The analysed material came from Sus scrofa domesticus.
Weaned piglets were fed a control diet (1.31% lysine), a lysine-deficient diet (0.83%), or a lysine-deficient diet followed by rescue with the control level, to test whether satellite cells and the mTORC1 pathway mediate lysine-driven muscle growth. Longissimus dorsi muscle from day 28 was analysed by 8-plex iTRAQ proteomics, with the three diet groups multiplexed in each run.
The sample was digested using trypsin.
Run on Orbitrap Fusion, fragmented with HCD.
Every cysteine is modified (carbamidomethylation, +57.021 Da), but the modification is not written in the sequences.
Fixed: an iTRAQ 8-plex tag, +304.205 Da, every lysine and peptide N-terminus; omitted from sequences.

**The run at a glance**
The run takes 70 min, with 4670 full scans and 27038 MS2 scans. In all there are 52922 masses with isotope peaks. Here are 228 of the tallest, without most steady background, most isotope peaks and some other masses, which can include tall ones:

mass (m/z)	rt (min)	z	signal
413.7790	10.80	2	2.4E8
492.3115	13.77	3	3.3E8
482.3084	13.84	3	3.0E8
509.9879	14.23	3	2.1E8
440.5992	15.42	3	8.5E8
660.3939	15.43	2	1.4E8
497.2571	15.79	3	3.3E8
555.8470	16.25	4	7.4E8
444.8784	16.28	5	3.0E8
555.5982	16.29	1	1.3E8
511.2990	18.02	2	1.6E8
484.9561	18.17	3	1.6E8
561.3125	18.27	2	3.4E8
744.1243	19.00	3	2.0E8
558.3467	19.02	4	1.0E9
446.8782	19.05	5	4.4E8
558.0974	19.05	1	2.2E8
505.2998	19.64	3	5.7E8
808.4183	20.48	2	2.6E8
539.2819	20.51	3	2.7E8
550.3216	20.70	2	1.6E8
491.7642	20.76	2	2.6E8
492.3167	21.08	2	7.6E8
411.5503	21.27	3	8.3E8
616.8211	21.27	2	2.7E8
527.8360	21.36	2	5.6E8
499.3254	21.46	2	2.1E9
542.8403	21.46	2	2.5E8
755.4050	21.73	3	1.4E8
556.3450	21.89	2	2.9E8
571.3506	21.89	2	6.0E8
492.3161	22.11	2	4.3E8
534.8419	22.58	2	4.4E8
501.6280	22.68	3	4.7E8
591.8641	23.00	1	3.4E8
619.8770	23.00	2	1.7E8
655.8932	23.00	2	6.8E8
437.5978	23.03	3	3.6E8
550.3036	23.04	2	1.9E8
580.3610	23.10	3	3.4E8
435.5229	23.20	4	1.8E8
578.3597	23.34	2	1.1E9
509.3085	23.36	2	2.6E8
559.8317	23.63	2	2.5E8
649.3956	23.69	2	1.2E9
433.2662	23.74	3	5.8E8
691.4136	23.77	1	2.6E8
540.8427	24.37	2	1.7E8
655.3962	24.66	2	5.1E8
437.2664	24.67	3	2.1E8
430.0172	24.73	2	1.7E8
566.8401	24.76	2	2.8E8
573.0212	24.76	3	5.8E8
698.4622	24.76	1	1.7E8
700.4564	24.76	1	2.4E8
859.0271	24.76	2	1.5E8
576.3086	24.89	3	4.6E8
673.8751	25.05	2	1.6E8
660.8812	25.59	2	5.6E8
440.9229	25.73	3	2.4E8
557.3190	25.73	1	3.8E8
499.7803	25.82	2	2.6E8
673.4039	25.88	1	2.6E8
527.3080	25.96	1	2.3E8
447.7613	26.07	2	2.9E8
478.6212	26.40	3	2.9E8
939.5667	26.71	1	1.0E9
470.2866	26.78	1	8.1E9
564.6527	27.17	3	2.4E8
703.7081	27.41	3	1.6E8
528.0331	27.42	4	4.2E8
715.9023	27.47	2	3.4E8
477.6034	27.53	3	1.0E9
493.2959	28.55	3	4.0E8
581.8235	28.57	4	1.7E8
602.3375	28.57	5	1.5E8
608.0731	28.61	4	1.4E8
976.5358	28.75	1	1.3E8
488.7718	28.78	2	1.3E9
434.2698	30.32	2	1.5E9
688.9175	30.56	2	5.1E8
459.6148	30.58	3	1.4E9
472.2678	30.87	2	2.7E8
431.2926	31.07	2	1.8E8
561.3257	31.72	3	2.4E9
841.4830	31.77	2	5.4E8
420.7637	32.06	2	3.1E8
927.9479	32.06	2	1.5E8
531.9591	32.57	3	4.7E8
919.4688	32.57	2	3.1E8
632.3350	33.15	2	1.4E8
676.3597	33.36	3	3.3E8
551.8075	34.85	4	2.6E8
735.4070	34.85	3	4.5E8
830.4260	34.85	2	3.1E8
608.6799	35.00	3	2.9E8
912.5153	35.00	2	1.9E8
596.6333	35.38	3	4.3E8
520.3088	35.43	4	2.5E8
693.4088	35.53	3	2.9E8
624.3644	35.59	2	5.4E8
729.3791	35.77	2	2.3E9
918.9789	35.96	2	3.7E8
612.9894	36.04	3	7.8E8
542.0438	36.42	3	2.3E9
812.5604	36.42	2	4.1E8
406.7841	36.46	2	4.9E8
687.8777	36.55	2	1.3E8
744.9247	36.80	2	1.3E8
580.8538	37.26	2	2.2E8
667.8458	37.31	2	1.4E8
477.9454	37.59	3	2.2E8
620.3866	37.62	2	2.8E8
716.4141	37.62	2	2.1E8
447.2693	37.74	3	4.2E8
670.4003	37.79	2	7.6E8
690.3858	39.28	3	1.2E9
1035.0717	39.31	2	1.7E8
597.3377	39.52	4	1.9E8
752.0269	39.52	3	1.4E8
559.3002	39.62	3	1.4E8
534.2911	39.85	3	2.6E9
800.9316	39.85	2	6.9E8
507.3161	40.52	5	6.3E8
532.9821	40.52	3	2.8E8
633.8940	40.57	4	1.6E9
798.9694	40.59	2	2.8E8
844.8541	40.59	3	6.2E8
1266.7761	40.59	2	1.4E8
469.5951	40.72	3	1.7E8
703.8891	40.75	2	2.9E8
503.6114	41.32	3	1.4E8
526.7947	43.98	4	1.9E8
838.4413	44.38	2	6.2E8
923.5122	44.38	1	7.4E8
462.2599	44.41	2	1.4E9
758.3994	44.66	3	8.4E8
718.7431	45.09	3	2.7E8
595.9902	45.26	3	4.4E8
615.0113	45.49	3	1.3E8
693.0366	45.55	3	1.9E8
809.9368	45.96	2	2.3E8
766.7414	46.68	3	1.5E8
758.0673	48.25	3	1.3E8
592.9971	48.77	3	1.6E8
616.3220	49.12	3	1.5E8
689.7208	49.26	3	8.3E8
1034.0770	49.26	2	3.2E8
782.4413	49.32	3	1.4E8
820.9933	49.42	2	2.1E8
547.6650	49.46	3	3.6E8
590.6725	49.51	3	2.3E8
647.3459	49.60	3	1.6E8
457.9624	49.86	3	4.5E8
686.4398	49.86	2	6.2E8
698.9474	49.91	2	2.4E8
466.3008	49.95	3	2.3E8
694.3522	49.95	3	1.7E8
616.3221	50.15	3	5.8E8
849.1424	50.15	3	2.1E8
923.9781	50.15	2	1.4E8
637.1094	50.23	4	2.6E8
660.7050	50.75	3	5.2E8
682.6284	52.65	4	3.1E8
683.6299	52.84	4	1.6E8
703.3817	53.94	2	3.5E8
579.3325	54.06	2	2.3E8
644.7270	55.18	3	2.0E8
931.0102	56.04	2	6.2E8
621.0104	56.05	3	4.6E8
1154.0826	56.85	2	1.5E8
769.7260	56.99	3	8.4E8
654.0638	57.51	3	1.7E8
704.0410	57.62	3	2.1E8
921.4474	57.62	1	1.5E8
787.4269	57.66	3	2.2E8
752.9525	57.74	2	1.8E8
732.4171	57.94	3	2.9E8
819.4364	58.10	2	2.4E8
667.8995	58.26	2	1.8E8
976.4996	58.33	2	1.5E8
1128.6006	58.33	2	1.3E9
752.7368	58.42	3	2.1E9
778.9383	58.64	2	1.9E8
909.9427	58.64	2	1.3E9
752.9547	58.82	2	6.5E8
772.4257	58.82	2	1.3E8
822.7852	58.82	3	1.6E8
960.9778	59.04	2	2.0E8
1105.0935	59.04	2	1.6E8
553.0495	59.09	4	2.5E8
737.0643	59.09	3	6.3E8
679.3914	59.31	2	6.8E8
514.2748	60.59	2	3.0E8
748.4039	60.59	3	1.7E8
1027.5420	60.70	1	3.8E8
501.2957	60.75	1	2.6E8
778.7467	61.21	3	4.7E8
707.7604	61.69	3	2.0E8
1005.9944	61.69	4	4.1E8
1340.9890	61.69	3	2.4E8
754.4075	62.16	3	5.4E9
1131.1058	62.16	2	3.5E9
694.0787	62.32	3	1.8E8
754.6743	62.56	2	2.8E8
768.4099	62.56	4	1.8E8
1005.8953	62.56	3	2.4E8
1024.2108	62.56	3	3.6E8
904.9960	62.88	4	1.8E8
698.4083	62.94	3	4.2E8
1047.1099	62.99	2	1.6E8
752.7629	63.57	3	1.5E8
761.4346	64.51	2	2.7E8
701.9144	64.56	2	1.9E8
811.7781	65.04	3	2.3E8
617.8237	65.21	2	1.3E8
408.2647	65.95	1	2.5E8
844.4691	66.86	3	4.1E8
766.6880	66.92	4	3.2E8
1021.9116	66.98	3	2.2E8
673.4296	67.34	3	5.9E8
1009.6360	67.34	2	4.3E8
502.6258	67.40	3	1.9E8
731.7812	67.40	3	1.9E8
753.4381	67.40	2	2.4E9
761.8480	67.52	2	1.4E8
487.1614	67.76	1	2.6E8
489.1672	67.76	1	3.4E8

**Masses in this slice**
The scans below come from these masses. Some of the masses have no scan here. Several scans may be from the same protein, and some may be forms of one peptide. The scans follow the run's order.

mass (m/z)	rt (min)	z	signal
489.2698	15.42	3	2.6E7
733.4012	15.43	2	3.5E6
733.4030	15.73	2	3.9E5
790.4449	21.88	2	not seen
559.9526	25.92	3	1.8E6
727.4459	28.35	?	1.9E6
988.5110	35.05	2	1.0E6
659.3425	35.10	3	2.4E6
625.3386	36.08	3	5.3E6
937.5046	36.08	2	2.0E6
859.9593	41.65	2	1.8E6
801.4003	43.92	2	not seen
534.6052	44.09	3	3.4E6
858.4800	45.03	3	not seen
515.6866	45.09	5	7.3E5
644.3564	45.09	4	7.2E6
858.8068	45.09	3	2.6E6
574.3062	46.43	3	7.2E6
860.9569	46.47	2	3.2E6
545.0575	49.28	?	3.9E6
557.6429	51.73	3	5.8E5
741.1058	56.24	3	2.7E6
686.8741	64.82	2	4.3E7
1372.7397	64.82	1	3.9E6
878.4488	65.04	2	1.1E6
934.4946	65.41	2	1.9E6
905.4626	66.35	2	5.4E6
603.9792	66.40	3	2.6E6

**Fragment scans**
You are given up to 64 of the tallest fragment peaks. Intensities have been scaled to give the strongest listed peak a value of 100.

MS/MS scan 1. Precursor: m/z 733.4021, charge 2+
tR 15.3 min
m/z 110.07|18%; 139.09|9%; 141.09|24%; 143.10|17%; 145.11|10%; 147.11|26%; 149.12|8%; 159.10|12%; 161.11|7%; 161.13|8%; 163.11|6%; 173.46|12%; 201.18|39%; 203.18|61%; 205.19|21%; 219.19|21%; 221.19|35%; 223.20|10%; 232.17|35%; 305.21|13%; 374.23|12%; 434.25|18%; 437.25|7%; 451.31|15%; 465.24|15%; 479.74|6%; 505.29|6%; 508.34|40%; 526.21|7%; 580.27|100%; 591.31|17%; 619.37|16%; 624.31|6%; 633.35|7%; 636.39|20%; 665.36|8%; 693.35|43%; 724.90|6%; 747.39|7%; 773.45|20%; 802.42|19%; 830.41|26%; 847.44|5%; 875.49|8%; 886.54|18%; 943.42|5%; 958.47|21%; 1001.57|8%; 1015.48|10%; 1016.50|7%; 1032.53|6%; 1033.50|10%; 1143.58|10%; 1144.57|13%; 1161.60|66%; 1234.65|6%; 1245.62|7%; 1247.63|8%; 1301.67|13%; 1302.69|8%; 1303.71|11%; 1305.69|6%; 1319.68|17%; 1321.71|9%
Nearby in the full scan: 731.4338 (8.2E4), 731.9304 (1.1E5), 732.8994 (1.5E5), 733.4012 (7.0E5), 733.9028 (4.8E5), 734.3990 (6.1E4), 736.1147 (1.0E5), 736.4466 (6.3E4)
Fragment ions:
- b2, 580.27
- b3, 693.35
- y2, 508.34
- b4, 830.41
- b5, 958.47
- y4, 773.45
- y3, 636.39
- a4, 802.42
- immonium H, 110.07
- y5, 886.54
- y3-NH3, 619.37
- y1, 451.31
- b1, 465.24
- whole tag, 305.21
- b6, 1015.48
- a3, 665.36
- y6, 1001.57
- a1, 437.25
- prec-NH3^2, 724.90
- b5^2, 479.74
Putative IDs:
1. CDLHQGK (99%)

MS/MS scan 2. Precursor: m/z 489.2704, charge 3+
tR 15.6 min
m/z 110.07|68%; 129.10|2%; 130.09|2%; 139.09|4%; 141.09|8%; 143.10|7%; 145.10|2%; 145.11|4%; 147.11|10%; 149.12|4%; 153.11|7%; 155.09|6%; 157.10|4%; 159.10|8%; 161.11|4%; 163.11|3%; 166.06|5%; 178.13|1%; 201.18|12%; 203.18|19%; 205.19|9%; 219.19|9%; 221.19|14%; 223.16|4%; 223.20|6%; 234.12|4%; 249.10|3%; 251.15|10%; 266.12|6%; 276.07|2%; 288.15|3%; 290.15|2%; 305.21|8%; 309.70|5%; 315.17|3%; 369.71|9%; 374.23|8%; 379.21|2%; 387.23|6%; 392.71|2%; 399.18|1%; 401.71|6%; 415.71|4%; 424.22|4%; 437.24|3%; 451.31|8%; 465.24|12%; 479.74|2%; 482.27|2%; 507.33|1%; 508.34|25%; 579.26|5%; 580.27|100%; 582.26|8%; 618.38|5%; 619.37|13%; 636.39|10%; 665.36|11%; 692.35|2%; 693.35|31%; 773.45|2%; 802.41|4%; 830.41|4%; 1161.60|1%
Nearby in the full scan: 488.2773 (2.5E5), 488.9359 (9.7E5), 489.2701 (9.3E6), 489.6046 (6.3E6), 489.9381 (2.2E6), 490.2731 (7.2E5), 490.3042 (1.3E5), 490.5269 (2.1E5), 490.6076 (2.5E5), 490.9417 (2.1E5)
Same neutral mass as scan 1, in a different charge state and at about the same time. Shared peaks include that scan's b2, b3, b4, b5^2, y1, y2, y3 and y4.
Fragment ions:
- b2, 580.27
- immonium H, 110.07
- b3, 693.35
- y2, 508.34
- y3-NH3, 619.37
- b1, 465.24
- a3, 665.36
- LH internal, 251.15
- y3, 636.39
- y1, 451.31
- y4^2, 387.23
- HQ internal, 266.12
- y3-H2O, 618.38
- LH-CO internal, 223.16
- a4, 802.41
- b4^2, 415.71
- b4, 830.41
- a1, 437.24
- LHQ internal, 379.21
- y4, 773.45
- b5^2, 479.74
Putative IDs:
1. CDLHQGK (99%)

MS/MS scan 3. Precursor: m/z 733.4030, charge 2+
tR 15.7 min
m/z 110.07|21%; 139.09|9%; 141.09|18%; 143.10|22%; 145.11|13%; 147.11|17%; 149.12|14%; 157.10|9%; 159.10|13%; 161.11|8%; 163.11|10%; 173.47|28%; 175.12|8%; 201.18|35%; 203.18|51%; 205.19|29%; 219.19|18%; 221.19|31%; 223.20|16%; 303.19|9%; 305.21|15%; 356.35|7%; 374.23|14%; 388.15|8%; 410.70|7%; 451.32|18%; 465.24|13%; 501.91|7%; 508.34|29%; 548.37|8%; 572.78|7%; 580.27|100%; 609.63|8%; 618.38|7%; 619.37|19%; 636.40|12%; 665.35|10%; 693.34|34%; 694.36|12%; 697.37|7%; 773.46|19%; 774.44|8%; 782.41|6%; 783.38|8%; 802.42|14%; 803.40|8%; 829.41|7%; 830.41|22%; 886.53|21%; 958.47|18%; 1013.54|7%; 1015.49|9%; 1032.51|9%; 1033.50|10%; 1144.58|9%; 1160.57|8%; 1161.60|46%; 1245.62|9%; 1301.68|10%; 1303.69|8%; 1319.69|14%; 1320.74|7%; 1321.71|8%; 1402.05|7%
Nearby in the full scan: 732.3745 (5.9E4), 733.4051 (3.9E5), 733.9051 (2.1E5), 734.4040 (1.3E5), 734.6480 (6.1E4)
The same precursor as scan 1 and at about the same time. Recurring here: that scan's b3, b4, b5, b6, y1, y2, y3 and y5.
Fragment ions:
- b2, 580.27
- b3, 693.34
- y2, 508.34
- b4, 830.41
- immonium H, 110.07
- y5, 886.53
- y3-NH3, 619.37
- b5, 958.47
- y1, 451.32
- b1, 465.24
- y3, 636.40
- a3, 665.35
- b6, 1015.49
- y3-H2O, 618.38
Putative IDs:
1. CDLHQGK (99%)

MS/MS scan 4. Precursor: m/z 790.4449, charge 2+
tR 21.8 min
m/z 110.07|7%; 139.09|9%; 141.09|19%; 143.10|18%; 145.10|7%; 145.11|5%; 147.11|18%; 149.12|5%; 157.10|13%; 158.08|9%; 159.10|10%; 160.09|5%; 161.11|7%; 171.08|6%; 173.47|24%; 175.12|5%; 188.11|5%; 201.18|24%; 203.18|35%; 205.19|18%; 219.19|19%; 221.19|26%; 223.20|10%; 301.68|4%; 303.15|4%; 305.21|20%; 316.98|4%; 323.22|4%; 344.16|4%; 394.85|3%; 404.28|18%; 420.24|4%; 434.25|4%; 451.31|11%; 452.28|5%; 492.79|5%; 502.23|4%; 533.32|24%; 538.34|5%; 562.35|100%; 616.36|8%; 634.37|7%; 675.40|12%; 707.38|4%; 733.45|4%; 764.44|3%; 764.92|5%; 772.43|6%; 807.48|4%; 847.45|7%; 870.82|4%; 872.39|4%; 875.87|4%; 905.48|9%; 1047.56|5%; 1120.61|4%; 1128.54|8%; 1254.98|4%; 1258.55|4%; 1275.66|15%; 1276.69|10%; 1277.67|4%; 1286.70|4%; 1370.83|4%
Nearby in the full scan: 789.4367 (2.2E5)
Fragment ions:
- b2, 533.32
- b1, 404.28
- y3, 675.40
- y1, 451.31
- b6, 905.48
- b3-H2O, 616.36
- immonium H, 110.07
- y5, 847.45
- b3, 634.37
- y4-H2O, 772.43
- y2, 538.34
- y7, 1047.56
- b4, 733.45
Putative IDs:
1. VETVGDHSK (99%)

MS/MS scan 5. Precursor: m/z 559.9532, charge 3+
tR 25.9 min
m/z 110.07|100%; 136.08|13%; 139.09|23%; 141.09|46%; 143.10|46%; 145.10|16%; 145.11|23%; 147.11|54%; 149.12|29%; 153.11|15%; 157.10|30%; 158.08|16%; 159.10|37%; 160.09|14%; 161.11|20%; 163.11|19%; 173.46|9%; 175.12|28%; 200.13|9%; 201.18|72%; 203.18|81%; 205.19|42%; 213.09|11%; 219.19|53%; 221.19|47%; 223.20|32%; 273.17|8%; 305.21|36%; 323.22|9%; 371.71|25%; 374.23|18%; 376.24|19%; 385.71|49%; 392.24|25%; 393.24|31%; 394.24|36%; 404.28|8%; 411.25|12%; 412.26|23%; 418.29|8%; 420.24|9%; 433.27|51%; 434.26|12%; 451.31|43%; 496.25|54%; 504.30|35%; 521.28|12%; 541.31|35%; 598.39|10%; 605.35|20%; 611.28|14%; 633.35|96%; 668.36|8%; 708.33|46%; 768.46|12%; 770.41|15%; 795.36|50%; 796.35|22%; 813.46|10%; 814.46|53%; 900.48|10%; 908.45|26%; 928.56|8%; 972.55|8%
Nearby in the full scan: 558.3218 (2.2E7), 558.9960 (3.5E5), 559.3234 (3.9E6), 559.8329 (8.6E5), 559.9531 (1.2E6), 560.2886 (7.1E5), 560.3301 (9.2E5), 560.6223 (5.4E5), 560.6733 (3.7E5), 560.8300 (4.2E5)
Fragment ions:
- immonium H, 110.07
- b3, 633.35
- y4, 496.25
- b1, 433.27
- y7, 795.36
- b4^2, 385.71
- y6, 708.33
- b2, 504.30
- y1, 175.12
- y8, 908.45
- a3, 605.35
- b4, 770.41
- y5, 611.28
- immonium Y, 136.08
Putative IDs:
1. QAEHLSPDASYR (99%)

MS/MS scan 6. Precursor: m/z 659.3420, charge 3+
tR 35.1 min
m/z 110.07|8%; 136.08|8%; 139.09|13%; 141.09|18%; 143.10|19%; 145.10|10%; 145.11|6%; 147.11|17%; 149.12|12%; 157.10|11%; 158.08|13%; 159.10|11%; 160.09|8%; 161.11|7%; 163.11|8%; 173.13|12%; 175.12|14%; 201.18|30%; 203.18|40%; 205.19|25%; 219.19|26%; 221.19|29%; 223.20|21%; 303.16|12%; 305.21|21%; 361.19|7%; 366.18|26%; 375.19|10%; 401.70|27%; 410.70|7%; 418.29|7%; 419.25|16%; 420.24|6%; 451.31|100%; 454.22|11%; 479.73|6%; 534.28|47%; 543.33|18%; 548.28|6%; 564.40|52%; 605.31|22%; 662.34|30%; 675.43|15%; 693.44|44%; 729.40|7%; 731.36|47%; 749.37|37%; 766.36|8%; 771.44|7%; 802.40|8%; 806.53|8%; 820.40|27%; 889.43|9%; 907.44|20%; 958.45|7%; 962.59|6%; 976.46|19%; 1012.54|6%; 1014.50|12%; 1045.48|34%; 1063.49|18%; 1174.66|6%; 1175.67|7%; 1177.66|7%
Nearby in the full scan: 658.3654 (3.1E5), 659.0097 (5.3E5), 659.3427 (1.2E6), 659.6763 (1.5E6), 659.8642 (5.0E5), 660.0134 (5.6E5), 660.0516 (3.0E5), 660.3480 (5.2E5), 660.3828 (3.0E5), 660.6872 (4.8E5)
Fragment ions:
- b5-H2O, 731.36
- b2, 534.28
- b5, 749.37
- b6, 820.40
- b3, 605.31
- b7, 907.44
- b8-H2O, 976.46
- y1, 175.12
- b7-H2O, 889.43
- b6-H2O, 802.40
- b1, 420.24
Putative IDs:
1. DNASGASSLQVPADLAR (85%)

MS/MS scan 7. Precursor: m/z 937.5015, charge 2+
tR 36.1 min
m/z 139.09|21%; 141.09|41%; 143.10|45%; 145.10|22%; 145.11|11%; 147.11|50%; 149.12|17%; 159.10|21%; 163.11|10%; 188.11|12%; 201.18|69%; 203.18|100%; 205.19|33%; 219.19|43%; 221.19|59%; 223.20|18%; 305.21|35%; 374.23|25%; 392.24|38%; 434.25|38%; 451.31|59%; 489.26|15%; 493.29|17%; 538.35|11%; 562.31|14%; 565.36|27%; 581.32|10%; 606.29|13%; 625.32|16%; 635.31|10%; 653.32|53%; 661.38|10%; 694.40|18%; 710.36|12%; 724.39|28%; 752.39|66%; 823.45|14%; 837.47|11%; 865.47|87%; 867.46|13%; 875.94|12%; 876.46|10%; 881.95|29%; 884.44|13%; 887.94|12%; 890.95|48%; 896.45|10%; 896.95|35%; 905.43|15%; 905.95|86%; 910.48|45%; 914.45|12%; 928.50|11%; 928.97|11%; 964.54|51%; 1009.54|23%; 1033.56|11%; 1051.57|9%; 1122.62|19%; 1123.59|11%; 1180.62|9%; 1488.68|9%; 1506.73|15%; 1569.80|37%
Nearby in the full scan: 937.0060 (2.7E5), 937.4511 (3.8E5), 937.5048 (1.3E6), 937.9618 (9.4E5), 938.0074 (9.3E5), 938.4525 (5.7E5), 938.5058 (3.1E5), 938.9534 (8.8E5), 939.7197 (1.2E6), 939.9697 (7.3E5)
Fragment ions:
- b5, 865.47
- b4, 752.39
- y1, 451.31
- b3, 653.32
- b6, 964.54
- y5, 910.48
- b1, 392.24
- a4, 724.39
- y2, 565.36
- y6, 1009.54
- y7, 1122.62
- y3, 694.40
- b2, 493.29
- a3, 625.32
- y4, 823.45
- prec-H2O^2, 928.50
- b7-H2O, 1033.56
- a5, 837.47
- b3-H2O, 635.31
- b8, 1180.62
- b7, 1051.57
Putative IDs:
1. STCVLVSEENK (99%)

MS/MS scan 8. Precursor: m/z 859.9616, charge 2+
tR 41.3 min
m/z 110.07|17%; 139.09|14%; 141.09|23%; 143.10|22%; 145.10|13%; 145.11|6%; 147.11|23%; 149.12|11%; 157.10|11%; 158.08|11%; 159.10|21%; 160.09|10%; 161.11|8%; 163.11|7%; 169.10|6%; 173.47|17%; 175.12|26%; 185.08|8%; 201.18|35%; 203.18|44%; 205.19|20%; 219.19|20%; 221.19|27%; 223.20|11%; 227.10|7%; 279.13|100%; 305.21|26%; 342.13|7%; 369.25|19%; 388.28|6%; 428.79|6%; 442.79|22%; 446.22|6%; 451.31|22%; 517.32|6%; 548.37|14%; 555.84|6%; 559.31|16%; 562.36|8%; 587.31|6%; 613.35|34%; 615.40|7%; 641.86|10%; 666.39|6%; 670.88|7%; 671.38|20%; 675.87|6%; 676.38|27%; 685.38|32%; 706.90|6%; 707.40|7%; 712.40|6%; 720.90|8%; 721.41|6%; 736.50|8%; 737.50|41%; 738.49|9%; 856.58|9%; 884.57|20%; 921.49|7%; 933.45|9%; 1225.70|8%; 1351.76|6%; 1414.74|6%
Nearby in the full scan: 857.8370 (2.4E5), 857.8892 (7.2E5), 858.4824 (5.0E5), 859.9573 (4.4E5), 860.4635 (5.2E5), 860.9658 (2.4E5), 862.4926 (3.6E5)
Fragment ions:
- y2, 279.13
- b1, 737.50
- b5^2, 613.35
- b7^2, 685.38
- b7-H2O^2, 676.38
- b2, 884.57
- b6^2, 641.86
- a2, 856.58
- b5, 1225.70
- b8^2, 720.90
- PED internal, 342.13
- b8-NH3^2, 712.40
- b7-H2O, 1351.76
Putative IDs:
1. KFPEDGSAPY (99%)

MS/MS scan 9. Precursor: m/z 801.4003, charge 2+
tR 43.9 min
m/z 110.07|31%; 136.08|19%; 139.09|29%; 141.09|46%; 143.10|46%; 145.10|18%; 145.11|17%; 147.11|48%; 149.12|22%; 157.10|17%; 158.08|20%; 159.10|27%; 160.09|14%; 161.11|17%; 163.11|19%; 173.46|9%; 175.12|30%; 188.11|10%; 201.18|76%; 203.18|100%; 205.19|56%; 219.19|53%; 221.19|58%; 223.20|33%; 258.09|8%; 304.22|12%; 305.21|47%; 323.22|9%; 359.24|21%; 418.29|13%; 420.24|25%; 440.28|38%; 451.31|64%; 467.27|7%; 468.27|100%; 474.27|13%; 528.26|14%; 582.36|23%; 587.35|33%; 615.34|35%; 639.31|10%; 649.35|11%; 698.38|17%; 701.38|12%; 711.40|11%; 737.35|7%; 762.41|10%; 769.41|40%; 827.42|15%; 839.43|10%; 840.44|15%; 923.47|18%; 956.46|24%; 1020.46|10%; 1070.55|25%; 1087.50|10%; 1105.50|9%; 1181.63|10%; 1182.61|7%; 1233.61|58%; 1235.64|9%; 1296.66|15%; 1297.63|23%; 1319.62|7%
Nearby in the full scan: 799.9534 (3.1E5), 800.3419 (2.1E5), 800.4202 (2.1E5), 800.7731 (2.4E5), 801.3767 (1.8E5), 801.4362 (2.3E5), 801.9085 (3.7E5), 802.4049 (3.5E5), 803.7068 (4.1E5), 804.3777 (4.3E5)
Fragment ions:
- b1, 468.27
- y1, 451.31
- prec-CH4SO^2, 769.41
- a1, 440.28
- b2, 615.34
- a2, 587.35
- y6-CH4SO, 1070.55
- b5-CH4SO, 956.46
- y2, 582.36
- immonium Y, 136.08
- y5-CH4SO, 923.47
- b3-CH4SO, 698.38
- b4-CH4SO, 827.42
- y4, 840.44
- y3, 711.40
- b6-CH4SO, 1087.50
- b5, 1020.46
Putative IDs:
1. YFM(ox)EEMK (90%)

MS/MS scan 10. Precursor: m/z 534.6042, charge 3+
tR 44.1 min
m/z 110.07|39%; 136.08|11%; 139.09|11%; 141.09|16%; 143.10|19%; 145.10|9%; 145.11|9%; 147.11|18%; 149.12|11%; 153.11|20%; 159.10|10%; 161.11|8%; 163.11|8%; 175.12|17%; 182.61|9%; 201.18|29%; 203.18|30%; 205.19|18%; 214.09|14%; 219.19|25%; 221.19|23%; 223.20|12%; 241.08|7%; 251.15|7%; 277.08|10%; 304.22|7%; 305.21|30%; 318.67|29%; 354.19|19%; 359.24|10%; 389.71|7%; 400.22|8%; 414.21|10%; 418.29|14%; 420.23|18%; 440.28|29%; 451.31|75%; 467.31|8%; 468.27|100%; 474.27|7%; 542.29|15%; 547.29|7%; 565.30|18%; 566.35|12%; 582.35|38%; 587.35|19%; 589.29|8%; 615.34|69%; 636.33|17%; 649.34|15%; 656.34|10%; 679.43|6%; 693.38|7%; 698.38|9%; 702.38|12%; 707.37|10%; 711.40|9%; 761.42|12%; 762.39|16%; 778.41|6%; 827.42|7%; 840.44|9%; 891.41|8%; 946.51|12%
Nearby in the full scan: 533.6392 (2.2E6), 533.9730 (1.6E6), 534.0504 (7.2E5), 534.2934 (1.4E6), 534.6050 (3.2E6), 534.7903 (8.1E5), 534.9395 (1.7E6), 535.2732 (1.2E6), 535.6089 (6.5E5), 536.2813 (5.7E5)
The same neutral mass as scan 9, at another charge and at about the same time. The peaks in common include that scan's b1, b2, y1, y2, y3 and y4.
Fragment ions:
- b1, 468.27
- y1, 451.31
- b2, 615.34
- y2, 582.35
- whole tag, 305.21
- a1, 440.28
- a2, 587.35
- immonium Y, 136.08
- y3, 711.40
- y4, 840.44
- b3-CH4SO, 698.38
- b4, 891.41
- b4-CH4SO, 827.42
- y3-H2O, 693.38
Putative IDs:
1. YFM(ox)EEMK (99%)

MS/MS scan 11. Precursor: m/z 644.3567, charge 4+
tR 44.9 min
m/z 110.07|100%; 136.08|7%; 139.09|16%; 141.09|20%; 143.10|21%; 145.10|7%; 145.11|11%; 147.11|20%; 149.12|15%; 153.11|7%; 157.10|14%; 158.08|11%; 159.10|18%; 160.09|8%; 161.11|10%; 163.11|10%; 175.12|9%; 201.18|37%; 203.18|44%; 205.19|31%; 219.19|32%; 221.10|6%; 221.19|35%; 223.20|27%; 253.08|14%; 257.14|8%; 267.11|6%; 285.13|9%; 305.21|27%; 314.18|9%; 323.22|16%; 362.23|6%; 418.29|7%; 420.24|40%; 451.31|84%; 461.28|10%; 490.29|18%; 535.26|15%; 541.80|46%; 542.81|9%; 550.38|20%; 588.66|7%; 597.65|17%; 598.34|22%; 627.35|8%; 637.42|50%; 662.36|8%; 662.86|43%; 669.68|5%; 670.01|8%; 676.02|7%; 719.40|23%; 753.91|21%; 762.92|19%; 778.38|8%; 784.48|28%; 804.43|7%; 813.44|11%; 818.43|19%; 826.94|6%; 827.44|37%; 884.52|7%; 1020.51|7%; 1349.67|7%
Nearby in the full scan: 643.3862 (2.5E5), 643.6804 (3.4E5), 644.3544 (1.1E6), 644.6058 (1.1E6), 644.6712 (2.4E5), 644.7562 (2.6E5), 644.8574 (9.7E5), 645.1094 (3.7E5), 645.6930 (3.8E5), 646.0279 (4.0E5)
Fragment ions:
- immonium H, 110.07
- y1, 451.31
- y3, 637.42
- b4^2, 541.80
- b6^2, 662.86
- b1, 420.24
- b9^2, 827.44
- y4, 784.48
- b7^2, 719.40
- b5^2, 598.34
- b8-H2O^2, 753.91
- y2, 550.38
- b8^2, 762.92
- b9-H2O^2, 818.43
- b10^3, 597.65
- b2, 535.26
- y5^2, 461.28
- HF internal, 285.13
- HF-CO internal, 257.14
- y11^2, 804.43
- EH internal, 267.11
Putative IDs:
1. N(deam)DKDIELSEHFSVK (99%)

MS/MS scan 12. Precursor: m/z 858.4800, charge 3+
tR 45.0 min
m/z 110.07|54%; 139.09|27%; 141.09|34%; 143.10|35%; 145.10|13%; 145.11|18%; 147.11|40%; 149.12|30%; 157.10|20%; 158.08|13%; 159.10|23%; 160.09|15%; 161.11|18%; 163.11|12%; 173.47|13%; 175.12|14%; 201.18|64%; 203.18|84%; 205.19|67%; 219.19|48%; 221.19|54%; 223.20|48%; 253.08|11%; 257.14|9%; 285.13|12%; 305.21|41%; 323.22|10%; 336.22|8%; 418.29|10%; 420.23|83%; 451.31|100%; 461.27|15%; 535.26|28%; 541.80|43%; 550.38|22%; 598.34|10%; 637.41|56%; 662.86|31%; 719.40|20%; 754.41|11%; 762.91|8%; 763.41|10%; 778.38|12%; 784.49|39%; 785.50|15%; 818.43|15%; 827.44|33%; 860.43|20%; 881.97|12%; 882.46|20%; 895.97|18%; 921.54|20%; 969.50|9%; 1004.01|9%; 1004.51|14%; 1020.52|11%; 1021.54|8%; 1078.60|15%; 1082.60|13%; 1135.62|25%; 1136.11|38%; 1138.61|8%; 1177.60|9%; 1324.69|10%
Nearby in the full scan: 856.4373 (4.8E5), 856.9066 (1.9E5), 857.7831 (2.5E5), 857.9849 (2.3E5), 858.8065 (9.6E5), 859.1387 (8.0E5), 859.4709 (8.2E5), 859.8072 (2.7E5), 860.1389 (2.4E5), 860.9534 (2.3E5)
Compared with scan 11, this peptide measures about 0.98 Da lighter. The peaks in common include scan 11's y1, y2, y3, y4 and y5^2.
Fragment ions:
- y1, 451.31
- y3, 637.41
- immonium H, 110.07
- y4, 784.49
- y2, 550.38
- y5, 921.54
- y5^2, 461.27
- b9-NH3^2, 818.43
- b12-NH3^2 isotope, 1004.51
- b12-NH3^2, 1004.01
Putative IDs:
1. NDKDIELSEHFSVK (90%)

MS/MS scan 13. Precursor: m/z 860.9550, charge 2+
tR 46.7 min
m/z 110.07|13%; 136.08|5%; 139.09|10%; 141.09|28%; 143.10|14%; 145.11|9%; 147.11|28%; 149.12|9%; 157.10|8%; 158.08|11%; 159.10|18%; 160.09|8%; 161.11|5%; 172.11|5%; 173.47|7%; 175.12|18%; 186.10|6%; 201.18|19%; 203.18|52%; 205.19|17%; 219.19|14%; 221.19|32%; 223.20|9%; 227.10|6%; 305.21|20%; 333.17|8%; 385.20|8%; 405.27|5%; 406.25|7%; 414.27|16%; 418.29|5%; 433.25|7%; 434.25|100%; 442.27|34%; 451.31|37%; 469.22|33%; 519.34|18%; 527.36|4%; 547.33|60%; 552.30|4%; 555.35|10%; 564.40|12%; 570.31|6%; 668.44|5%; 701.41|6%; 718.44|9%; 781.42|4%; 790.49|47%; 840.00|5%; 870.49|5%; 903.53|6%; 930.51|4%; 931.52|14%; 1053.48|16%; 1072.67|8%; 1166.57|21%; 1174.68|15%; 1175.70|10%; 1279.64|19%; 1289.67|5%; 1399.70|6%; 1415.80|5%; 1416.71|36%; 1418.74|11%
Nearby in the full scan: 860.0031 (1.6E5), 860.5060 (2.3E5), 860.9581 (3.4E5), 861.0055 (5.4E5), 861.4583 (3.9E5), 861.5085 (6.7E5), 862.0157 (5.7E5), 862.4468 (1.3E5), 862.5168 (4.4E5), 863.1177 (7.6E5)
Fragment ions:
- b1, 442.27
- y3, 469.22
- y10, 1166.57
- y11, 1279.64
- y1, 175.12
- y9, 1053.48
- a1, 414.27
- immonium H, 110.07
- b2, 555.35
- b3, 668.44
- immonium Y, 136.08
- a2, 527.36
Putative IDs:
1. HILGQNVADYMR (90%)

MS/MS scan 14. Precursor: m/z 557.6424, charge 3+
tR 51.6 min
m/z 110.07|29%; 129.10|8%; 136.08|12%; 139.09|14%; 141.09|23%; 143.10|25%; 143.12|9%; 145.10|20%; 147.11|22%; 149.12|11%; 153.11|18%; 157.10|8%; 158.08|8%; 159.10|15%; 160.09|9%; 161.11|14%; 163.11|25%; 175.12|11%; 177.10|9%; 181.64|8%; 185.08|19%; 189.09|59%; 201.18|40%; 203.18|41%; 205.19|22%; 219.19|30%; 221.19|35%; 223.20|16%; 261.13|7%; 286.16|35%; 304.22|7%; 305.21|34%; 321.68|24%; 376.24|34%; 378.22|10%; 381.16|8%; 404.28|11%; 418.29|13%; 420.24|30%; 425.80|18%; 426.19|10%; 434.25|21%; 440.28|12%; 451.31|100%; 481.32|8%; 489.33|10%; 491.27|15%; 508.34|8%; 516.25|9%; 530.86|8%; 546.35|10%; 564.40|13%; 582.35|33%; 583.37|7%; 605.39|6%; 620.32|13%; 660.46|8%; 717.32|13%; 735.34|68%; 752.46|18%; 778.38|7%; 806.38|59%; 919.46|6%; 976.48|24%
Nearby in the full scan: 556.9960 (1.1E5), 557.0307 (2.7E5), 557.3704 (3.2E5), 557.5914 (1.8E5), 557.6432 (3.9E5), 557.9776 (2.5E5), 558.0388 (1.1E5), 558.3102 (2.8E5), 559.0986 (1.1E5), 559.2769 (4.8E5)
Fragment ions:
- y1, 451.31
- b4, 735.34
- b5, 806.38
- y2, 582.35
- b1, 420.24
- b7, 976.48
- y4, 752.46
- b2, 491.27
- b3, 620.32
- a5, 778.38
- b6, 919.46
Putative IDs:
1. DAEDAIGLMK (99%)

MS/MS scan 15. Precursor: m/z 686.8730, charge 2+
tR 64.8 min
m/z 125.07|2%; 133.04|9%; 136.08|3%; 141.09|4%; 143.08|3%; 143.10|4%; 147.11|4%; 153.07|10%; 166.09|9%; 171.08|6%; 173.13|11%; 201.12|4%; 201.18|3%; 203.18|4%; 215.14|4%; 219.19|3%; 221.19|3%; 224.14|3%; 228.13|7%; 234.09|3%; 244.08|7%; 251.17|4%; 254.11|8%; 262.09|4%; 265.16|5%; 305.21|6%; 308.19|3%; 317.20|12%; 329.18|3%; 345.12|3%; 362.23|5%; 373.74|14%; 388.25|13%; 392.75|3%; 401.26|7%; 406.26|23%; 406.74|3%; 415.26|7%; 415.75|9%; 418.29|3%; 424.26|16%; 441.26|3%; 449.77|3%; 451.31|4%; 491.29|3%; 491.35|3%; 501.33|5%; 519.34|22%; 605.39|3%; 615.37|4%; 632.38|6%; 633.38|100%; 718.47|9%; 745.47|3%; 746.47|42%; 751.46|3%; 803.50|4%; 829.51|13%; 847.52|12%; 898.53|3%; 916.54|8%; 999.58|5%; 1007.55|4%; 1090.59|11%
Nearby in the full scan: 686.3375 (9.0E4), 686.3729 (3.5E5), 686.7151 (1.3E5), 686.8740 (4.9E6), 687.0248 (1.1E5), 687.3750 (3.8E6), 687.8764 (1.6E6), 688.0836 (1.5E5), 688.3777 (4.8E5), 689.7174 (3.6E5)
Fragment ions:
- b3, 633.38
- b4, 746.47
- b1, 406.26
- b2, 519.34
- b5-H2O, 829.51
- b5, 847.52
- TV-CO internal, 173.13
- b7-H2O, 1090.59
- y1, 166.09
- immonium C(cam), 133.04
- a4, 718.47
- TC-H2O internal, 244.08
- LN internal, 228.13
- b2-H2O, 501.33
- y2, 265.16
- TV internal, 201.12
- TC internal, 262.09
- b6, 1007.55
- b3-H2O, 615.37
- LT internal, 215.14
- a3, 605.39
- TC-CO internal, 234.09
- NLT internal, 329.18
- a2, 491.35
Putative IDs:
1. TLNLTCTVF (99%)

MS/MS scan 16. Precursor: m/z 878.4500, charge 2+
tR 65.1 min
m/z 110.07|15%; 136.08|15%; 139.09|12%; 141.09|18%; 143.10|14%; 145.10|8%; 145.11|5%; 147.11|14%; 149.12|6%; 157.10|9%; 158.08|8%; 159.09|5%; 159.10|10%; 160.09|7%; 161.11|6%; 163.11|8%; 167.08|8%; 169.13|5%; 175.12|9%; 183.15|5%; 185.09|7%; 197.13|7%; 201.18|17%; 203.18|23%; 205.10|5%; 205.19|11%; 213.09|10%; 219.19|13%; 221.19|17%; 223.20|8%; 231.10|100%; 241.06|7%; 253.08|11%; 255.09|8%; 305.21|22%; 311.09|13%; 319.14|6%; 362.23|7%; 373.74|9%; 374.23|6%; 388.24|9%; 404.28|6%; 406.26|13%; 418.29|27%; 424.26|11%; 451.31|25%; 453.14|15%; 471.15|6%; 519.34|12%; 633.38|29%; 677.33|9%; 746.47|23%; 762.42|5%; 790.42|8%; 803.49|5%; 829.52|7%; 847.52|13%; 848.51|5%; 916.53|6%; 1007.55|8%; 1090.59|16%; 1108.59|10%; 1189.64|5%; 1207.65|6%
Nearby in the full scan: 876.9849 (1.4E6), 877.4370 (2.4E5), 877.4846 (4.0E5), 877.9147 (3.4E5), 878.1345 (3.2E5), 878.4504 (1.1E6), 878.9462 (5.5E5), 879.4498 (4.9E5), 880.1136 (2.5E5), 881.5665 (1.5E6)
Compared with scan 15, this peptide measures about 383.15 Da heavier. The peaks in common include that scan's b1, b2, b3, b4, b5 and b6.
Fragment ions:
- y2, 231.10
- b3, 633.38
- b4, 746.47
- b7-H2O, 1090.59
- b1, 406.26
- b5, 847.52
- b2, 519.34
- y2-H2O, 213.09
- b7, 1108.59
- b6, 1007.55
- b5-H2O, 829.52
- b8, 1207.65
- FGN internal, 319.14
- b8-H2O, 1189.64
Putative IDs:
1. TLNLTCTVFGNPD (99%)

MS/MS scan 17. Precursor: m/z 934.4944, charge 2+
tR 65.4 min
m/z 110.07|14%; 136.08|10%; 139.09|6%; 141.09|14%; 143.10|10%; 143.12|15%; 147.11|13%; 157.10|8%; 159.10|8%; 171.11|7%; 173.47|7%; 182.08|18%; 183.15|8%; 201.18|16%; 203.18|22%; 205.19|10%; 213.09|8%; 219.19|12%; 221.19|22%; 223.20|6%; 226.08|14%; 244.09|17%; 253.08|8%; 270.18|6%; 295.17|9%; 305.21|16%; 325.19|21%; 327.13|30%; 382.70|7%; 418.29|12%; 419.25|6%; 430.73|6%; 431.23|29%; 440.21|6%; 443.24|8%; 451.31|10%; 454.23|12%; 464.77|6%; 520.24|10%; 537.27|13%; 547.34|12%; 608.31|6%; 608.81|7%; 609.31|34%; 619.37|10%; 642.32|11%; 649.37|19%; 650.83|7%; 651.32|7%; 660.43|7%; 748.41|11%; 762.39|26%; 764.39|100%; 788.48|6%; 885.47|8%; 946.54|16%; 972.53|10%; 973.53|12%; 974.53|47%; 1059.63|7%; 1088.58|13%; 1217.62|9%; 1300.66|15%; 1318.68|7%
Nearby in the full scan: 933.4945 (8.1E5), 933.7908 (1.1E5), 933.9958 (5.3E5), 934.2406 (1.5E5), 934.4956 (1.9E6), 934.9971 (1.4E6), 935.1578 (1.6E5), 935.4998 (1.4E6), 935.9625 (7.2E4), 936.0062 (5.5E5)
Fragment ions: no assignments
Putative IDs: unidentified

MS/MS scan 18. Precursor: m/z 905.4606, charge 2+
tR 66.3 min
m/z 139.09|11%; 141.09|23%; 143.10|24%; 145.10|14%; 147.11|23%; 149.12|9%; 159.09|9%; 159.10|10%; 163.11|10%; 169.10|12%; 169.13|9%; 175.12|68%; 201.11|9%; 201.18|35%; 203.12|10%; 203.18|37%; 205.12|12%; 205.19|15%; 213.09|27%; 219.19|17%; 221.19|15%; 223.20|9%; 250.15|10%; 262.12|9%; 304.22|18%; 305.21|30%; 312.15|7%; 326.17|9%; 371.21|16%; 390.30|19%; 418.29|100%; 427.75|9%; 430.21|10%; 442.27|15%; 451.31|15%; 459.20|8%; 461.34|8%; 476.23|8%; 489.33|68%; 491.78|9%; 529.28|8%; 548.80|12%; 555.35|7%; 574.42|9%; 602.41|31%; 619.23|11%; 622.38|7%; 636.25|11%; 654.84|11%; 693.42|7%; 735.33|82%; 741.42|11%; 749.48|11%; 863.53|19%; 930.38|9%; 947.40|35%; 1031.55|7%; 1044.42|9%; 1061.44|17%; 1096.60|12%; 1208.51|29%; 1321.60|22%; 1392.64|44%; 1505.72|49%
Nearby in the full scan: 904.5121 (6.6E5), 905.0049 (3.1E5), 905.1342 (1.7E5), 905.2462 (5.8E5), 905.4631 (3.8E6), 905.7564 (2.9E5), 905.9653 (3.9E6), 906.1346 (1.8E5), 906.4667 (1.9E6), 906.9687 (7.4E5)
Fragment ions:
- b1, 418.29
- y5, 735.33
- y1, 175.12
- b2, 489.33
- y11, 1392.64
- y7, 947.40
- b3, 602.41
- y9, 1208.51
- PD internal, 213.09
- y10, 1321.60
- b5, 863.53
- a1, 390.30
- y8, 1061.44
- b4, 749.48
- y4, 636.25
- y4-NH3, 619.23
- a3, 574.42
- y8-NH3, 1044.42
- y7-NH3, 930.38
- immonium W, 159.09
- FN internal, 262.12
- y3, 476.23
- y3-NH3, 459.20
- a2, 461.34
- PDV internal, 312.15
Putative IDs:
1. LALFNPDVCWDR (99%)

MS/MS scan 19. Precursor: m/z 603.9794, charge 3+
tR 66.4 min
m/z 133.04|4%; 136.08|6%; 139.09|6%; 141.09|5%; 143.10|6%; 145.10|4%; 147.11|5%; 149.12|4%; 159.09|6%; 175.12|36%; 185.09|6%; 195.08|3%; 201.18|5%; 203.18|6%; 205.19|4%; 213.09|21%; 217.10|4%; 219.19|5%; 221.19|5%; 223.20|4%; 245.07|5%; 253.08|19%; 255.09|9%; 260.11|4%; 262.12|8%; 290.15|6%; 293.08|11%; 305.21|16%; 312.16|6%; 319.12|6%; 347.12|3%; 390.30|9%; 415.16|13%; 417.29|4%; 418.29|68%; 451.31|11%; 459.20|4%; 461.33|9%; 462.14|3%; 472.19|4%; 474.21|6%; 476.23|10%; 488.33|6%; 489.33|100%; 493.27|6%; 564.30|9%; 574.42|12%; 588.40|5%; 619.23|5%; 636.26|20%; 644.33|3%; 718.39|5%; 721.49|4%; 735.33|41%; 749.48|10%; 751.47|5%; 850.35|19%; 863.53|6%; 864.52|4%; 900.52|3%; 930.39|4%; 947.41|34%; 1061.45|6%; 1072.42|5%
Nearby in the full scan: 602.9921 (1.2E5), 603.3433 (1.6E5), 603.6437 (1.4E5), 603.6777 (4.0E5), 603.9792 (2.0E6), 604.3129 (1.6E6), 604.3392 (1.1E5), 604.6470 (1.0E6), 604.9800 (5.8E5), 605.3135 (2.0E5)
The same neutral mass as scan 18, at another charge and at about the same time. Recurring here: scan 18's b4, b5, y1, y3, y4, y5, y7 and y8.
Fragment ions:
- b2, 489.33
- y5, 735.33
- y1, 175.12
- y7, 947.41
- PD internal, 213.09
- y4, 636.26
- y6, 850.35
- a3, 574.42
- b4, 749.48
- y3, 476.23
- a2, 461.33
- FN internal, 262.12
- b5, 863.53
- y7^2, 474.21
- CW-CO internal, 319.12
- PD-CO internal, 185.09
- y8, 1061.45
- PDV internal, 312.16
- immonium W, 159.09
- y2, 290.15
- y4-NH3, 619.23
- y3-NH3, 459.20
- y7-NH3, 930.39
- immonium C(cam), 133.04
- PDVC internal, 472.19
- VC internal, 260.11
- CW internal, 347.12
- CWD internal, 462.14
Putative IDs:
1. LALFNPDVCWDR (99%)

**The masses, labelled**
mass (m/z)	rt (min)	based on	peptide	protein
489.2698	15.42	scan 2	CDLHQGK	MYOM2
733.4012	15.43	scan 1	CDLHQGK	MYOM2
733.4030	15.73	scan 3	CDLHQGK	MYOM2
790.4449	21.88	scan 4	VETVGDHSK	MYOM2
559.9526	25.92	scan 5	QAEHLSPDASYR	MYOM2
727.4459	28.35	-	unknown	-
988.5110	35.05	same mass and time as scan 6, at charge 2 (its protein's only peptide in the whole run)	DNASGASSLQVPADLAR	HMG box domain-containing protein (A0A8D1PET7) (rests on one peptide)
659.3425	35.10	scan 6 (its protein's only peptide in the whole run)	DNASGASSLQVPADLAR	HMG box domain-containing protein (A0A8D1PET7) (rests on one peptide)
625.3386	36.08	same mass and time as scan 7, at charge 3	STCVLVSEENK	FBP2
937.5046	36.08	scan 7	STCVLVSEENK	FBP2
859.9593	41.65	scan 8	KFPEDGSAPY	FBP2
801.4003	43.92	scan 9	YFM(ox)EEMK	MYOM2
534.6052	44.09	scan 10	YFM(ox)EEMK	MYOM2
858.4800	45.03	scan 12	NDKDIELSEHFSVK	MYOM2
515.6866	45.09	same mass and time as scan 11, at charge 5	N(deam)DKDIELSEHFSVK	MYOM2
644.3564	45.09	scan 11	N(deam)DKDIELSEHFSVK	MYOM2
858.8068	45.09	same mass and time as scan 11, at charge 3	N(deam)DKDIELSEHFSVK	MYOM2
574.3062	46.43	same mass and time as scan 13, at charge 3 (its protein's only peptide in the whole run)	HILGQNVADYMR	Large ribosomal subunit protein uL18 (A0A8D0TQL2) (rests on one peptide)
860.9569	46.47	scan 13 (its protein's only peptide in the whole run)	HILGQNVADYMR	Large ribosomal subunit protein uL18 (A0A8D0TQL2) (rests on one peptide)
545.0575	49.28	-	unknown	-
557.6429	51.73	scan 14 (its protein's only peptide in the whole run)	DAEDAIGLMK	BPHL (rests on one peptide)
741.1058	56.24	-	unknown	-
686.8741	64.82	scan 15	TLNLTCTVF	MYOM2
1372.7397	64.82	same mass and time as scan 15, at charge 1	TLNLTCTVF	MYOM2
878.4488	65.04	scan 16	TLNLTCTVFGNPD	MYOM2
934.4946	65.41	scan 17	unknown	-
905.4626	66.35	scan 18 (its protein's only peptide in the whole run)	LALFNPDVCWDR	Cytochrome c oxidase subunit NDUFA4 (A0A4X1TPE6) (rests on one peptide)
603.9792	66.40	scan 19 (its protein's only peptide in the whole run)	LALFNPDVCWDR	Cytochrome c oxidase subunit NDUFA4 (A0A4X1TPE6) (rests on one peptide)

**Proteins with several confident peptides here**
- Scans 1, 2, 3, 4, 5, 9, 10, 11, 12, 15 and 16: 7 peptides of Myomesin 2 (MYOM2, A0A8D1E6J6). These scans cover residues 897-903, 980-988, 1059-1070, 1277-1283, 1383-1395 and 1403-1416 of its 1484 residues.
- Scans 7 and 8: 2 peptides of Fructose-1,6-bisphosphatase isozyme 2 (FBP2, A0A287AY74). These scans cover residues 91-101 and 232-241 of its 344 residues.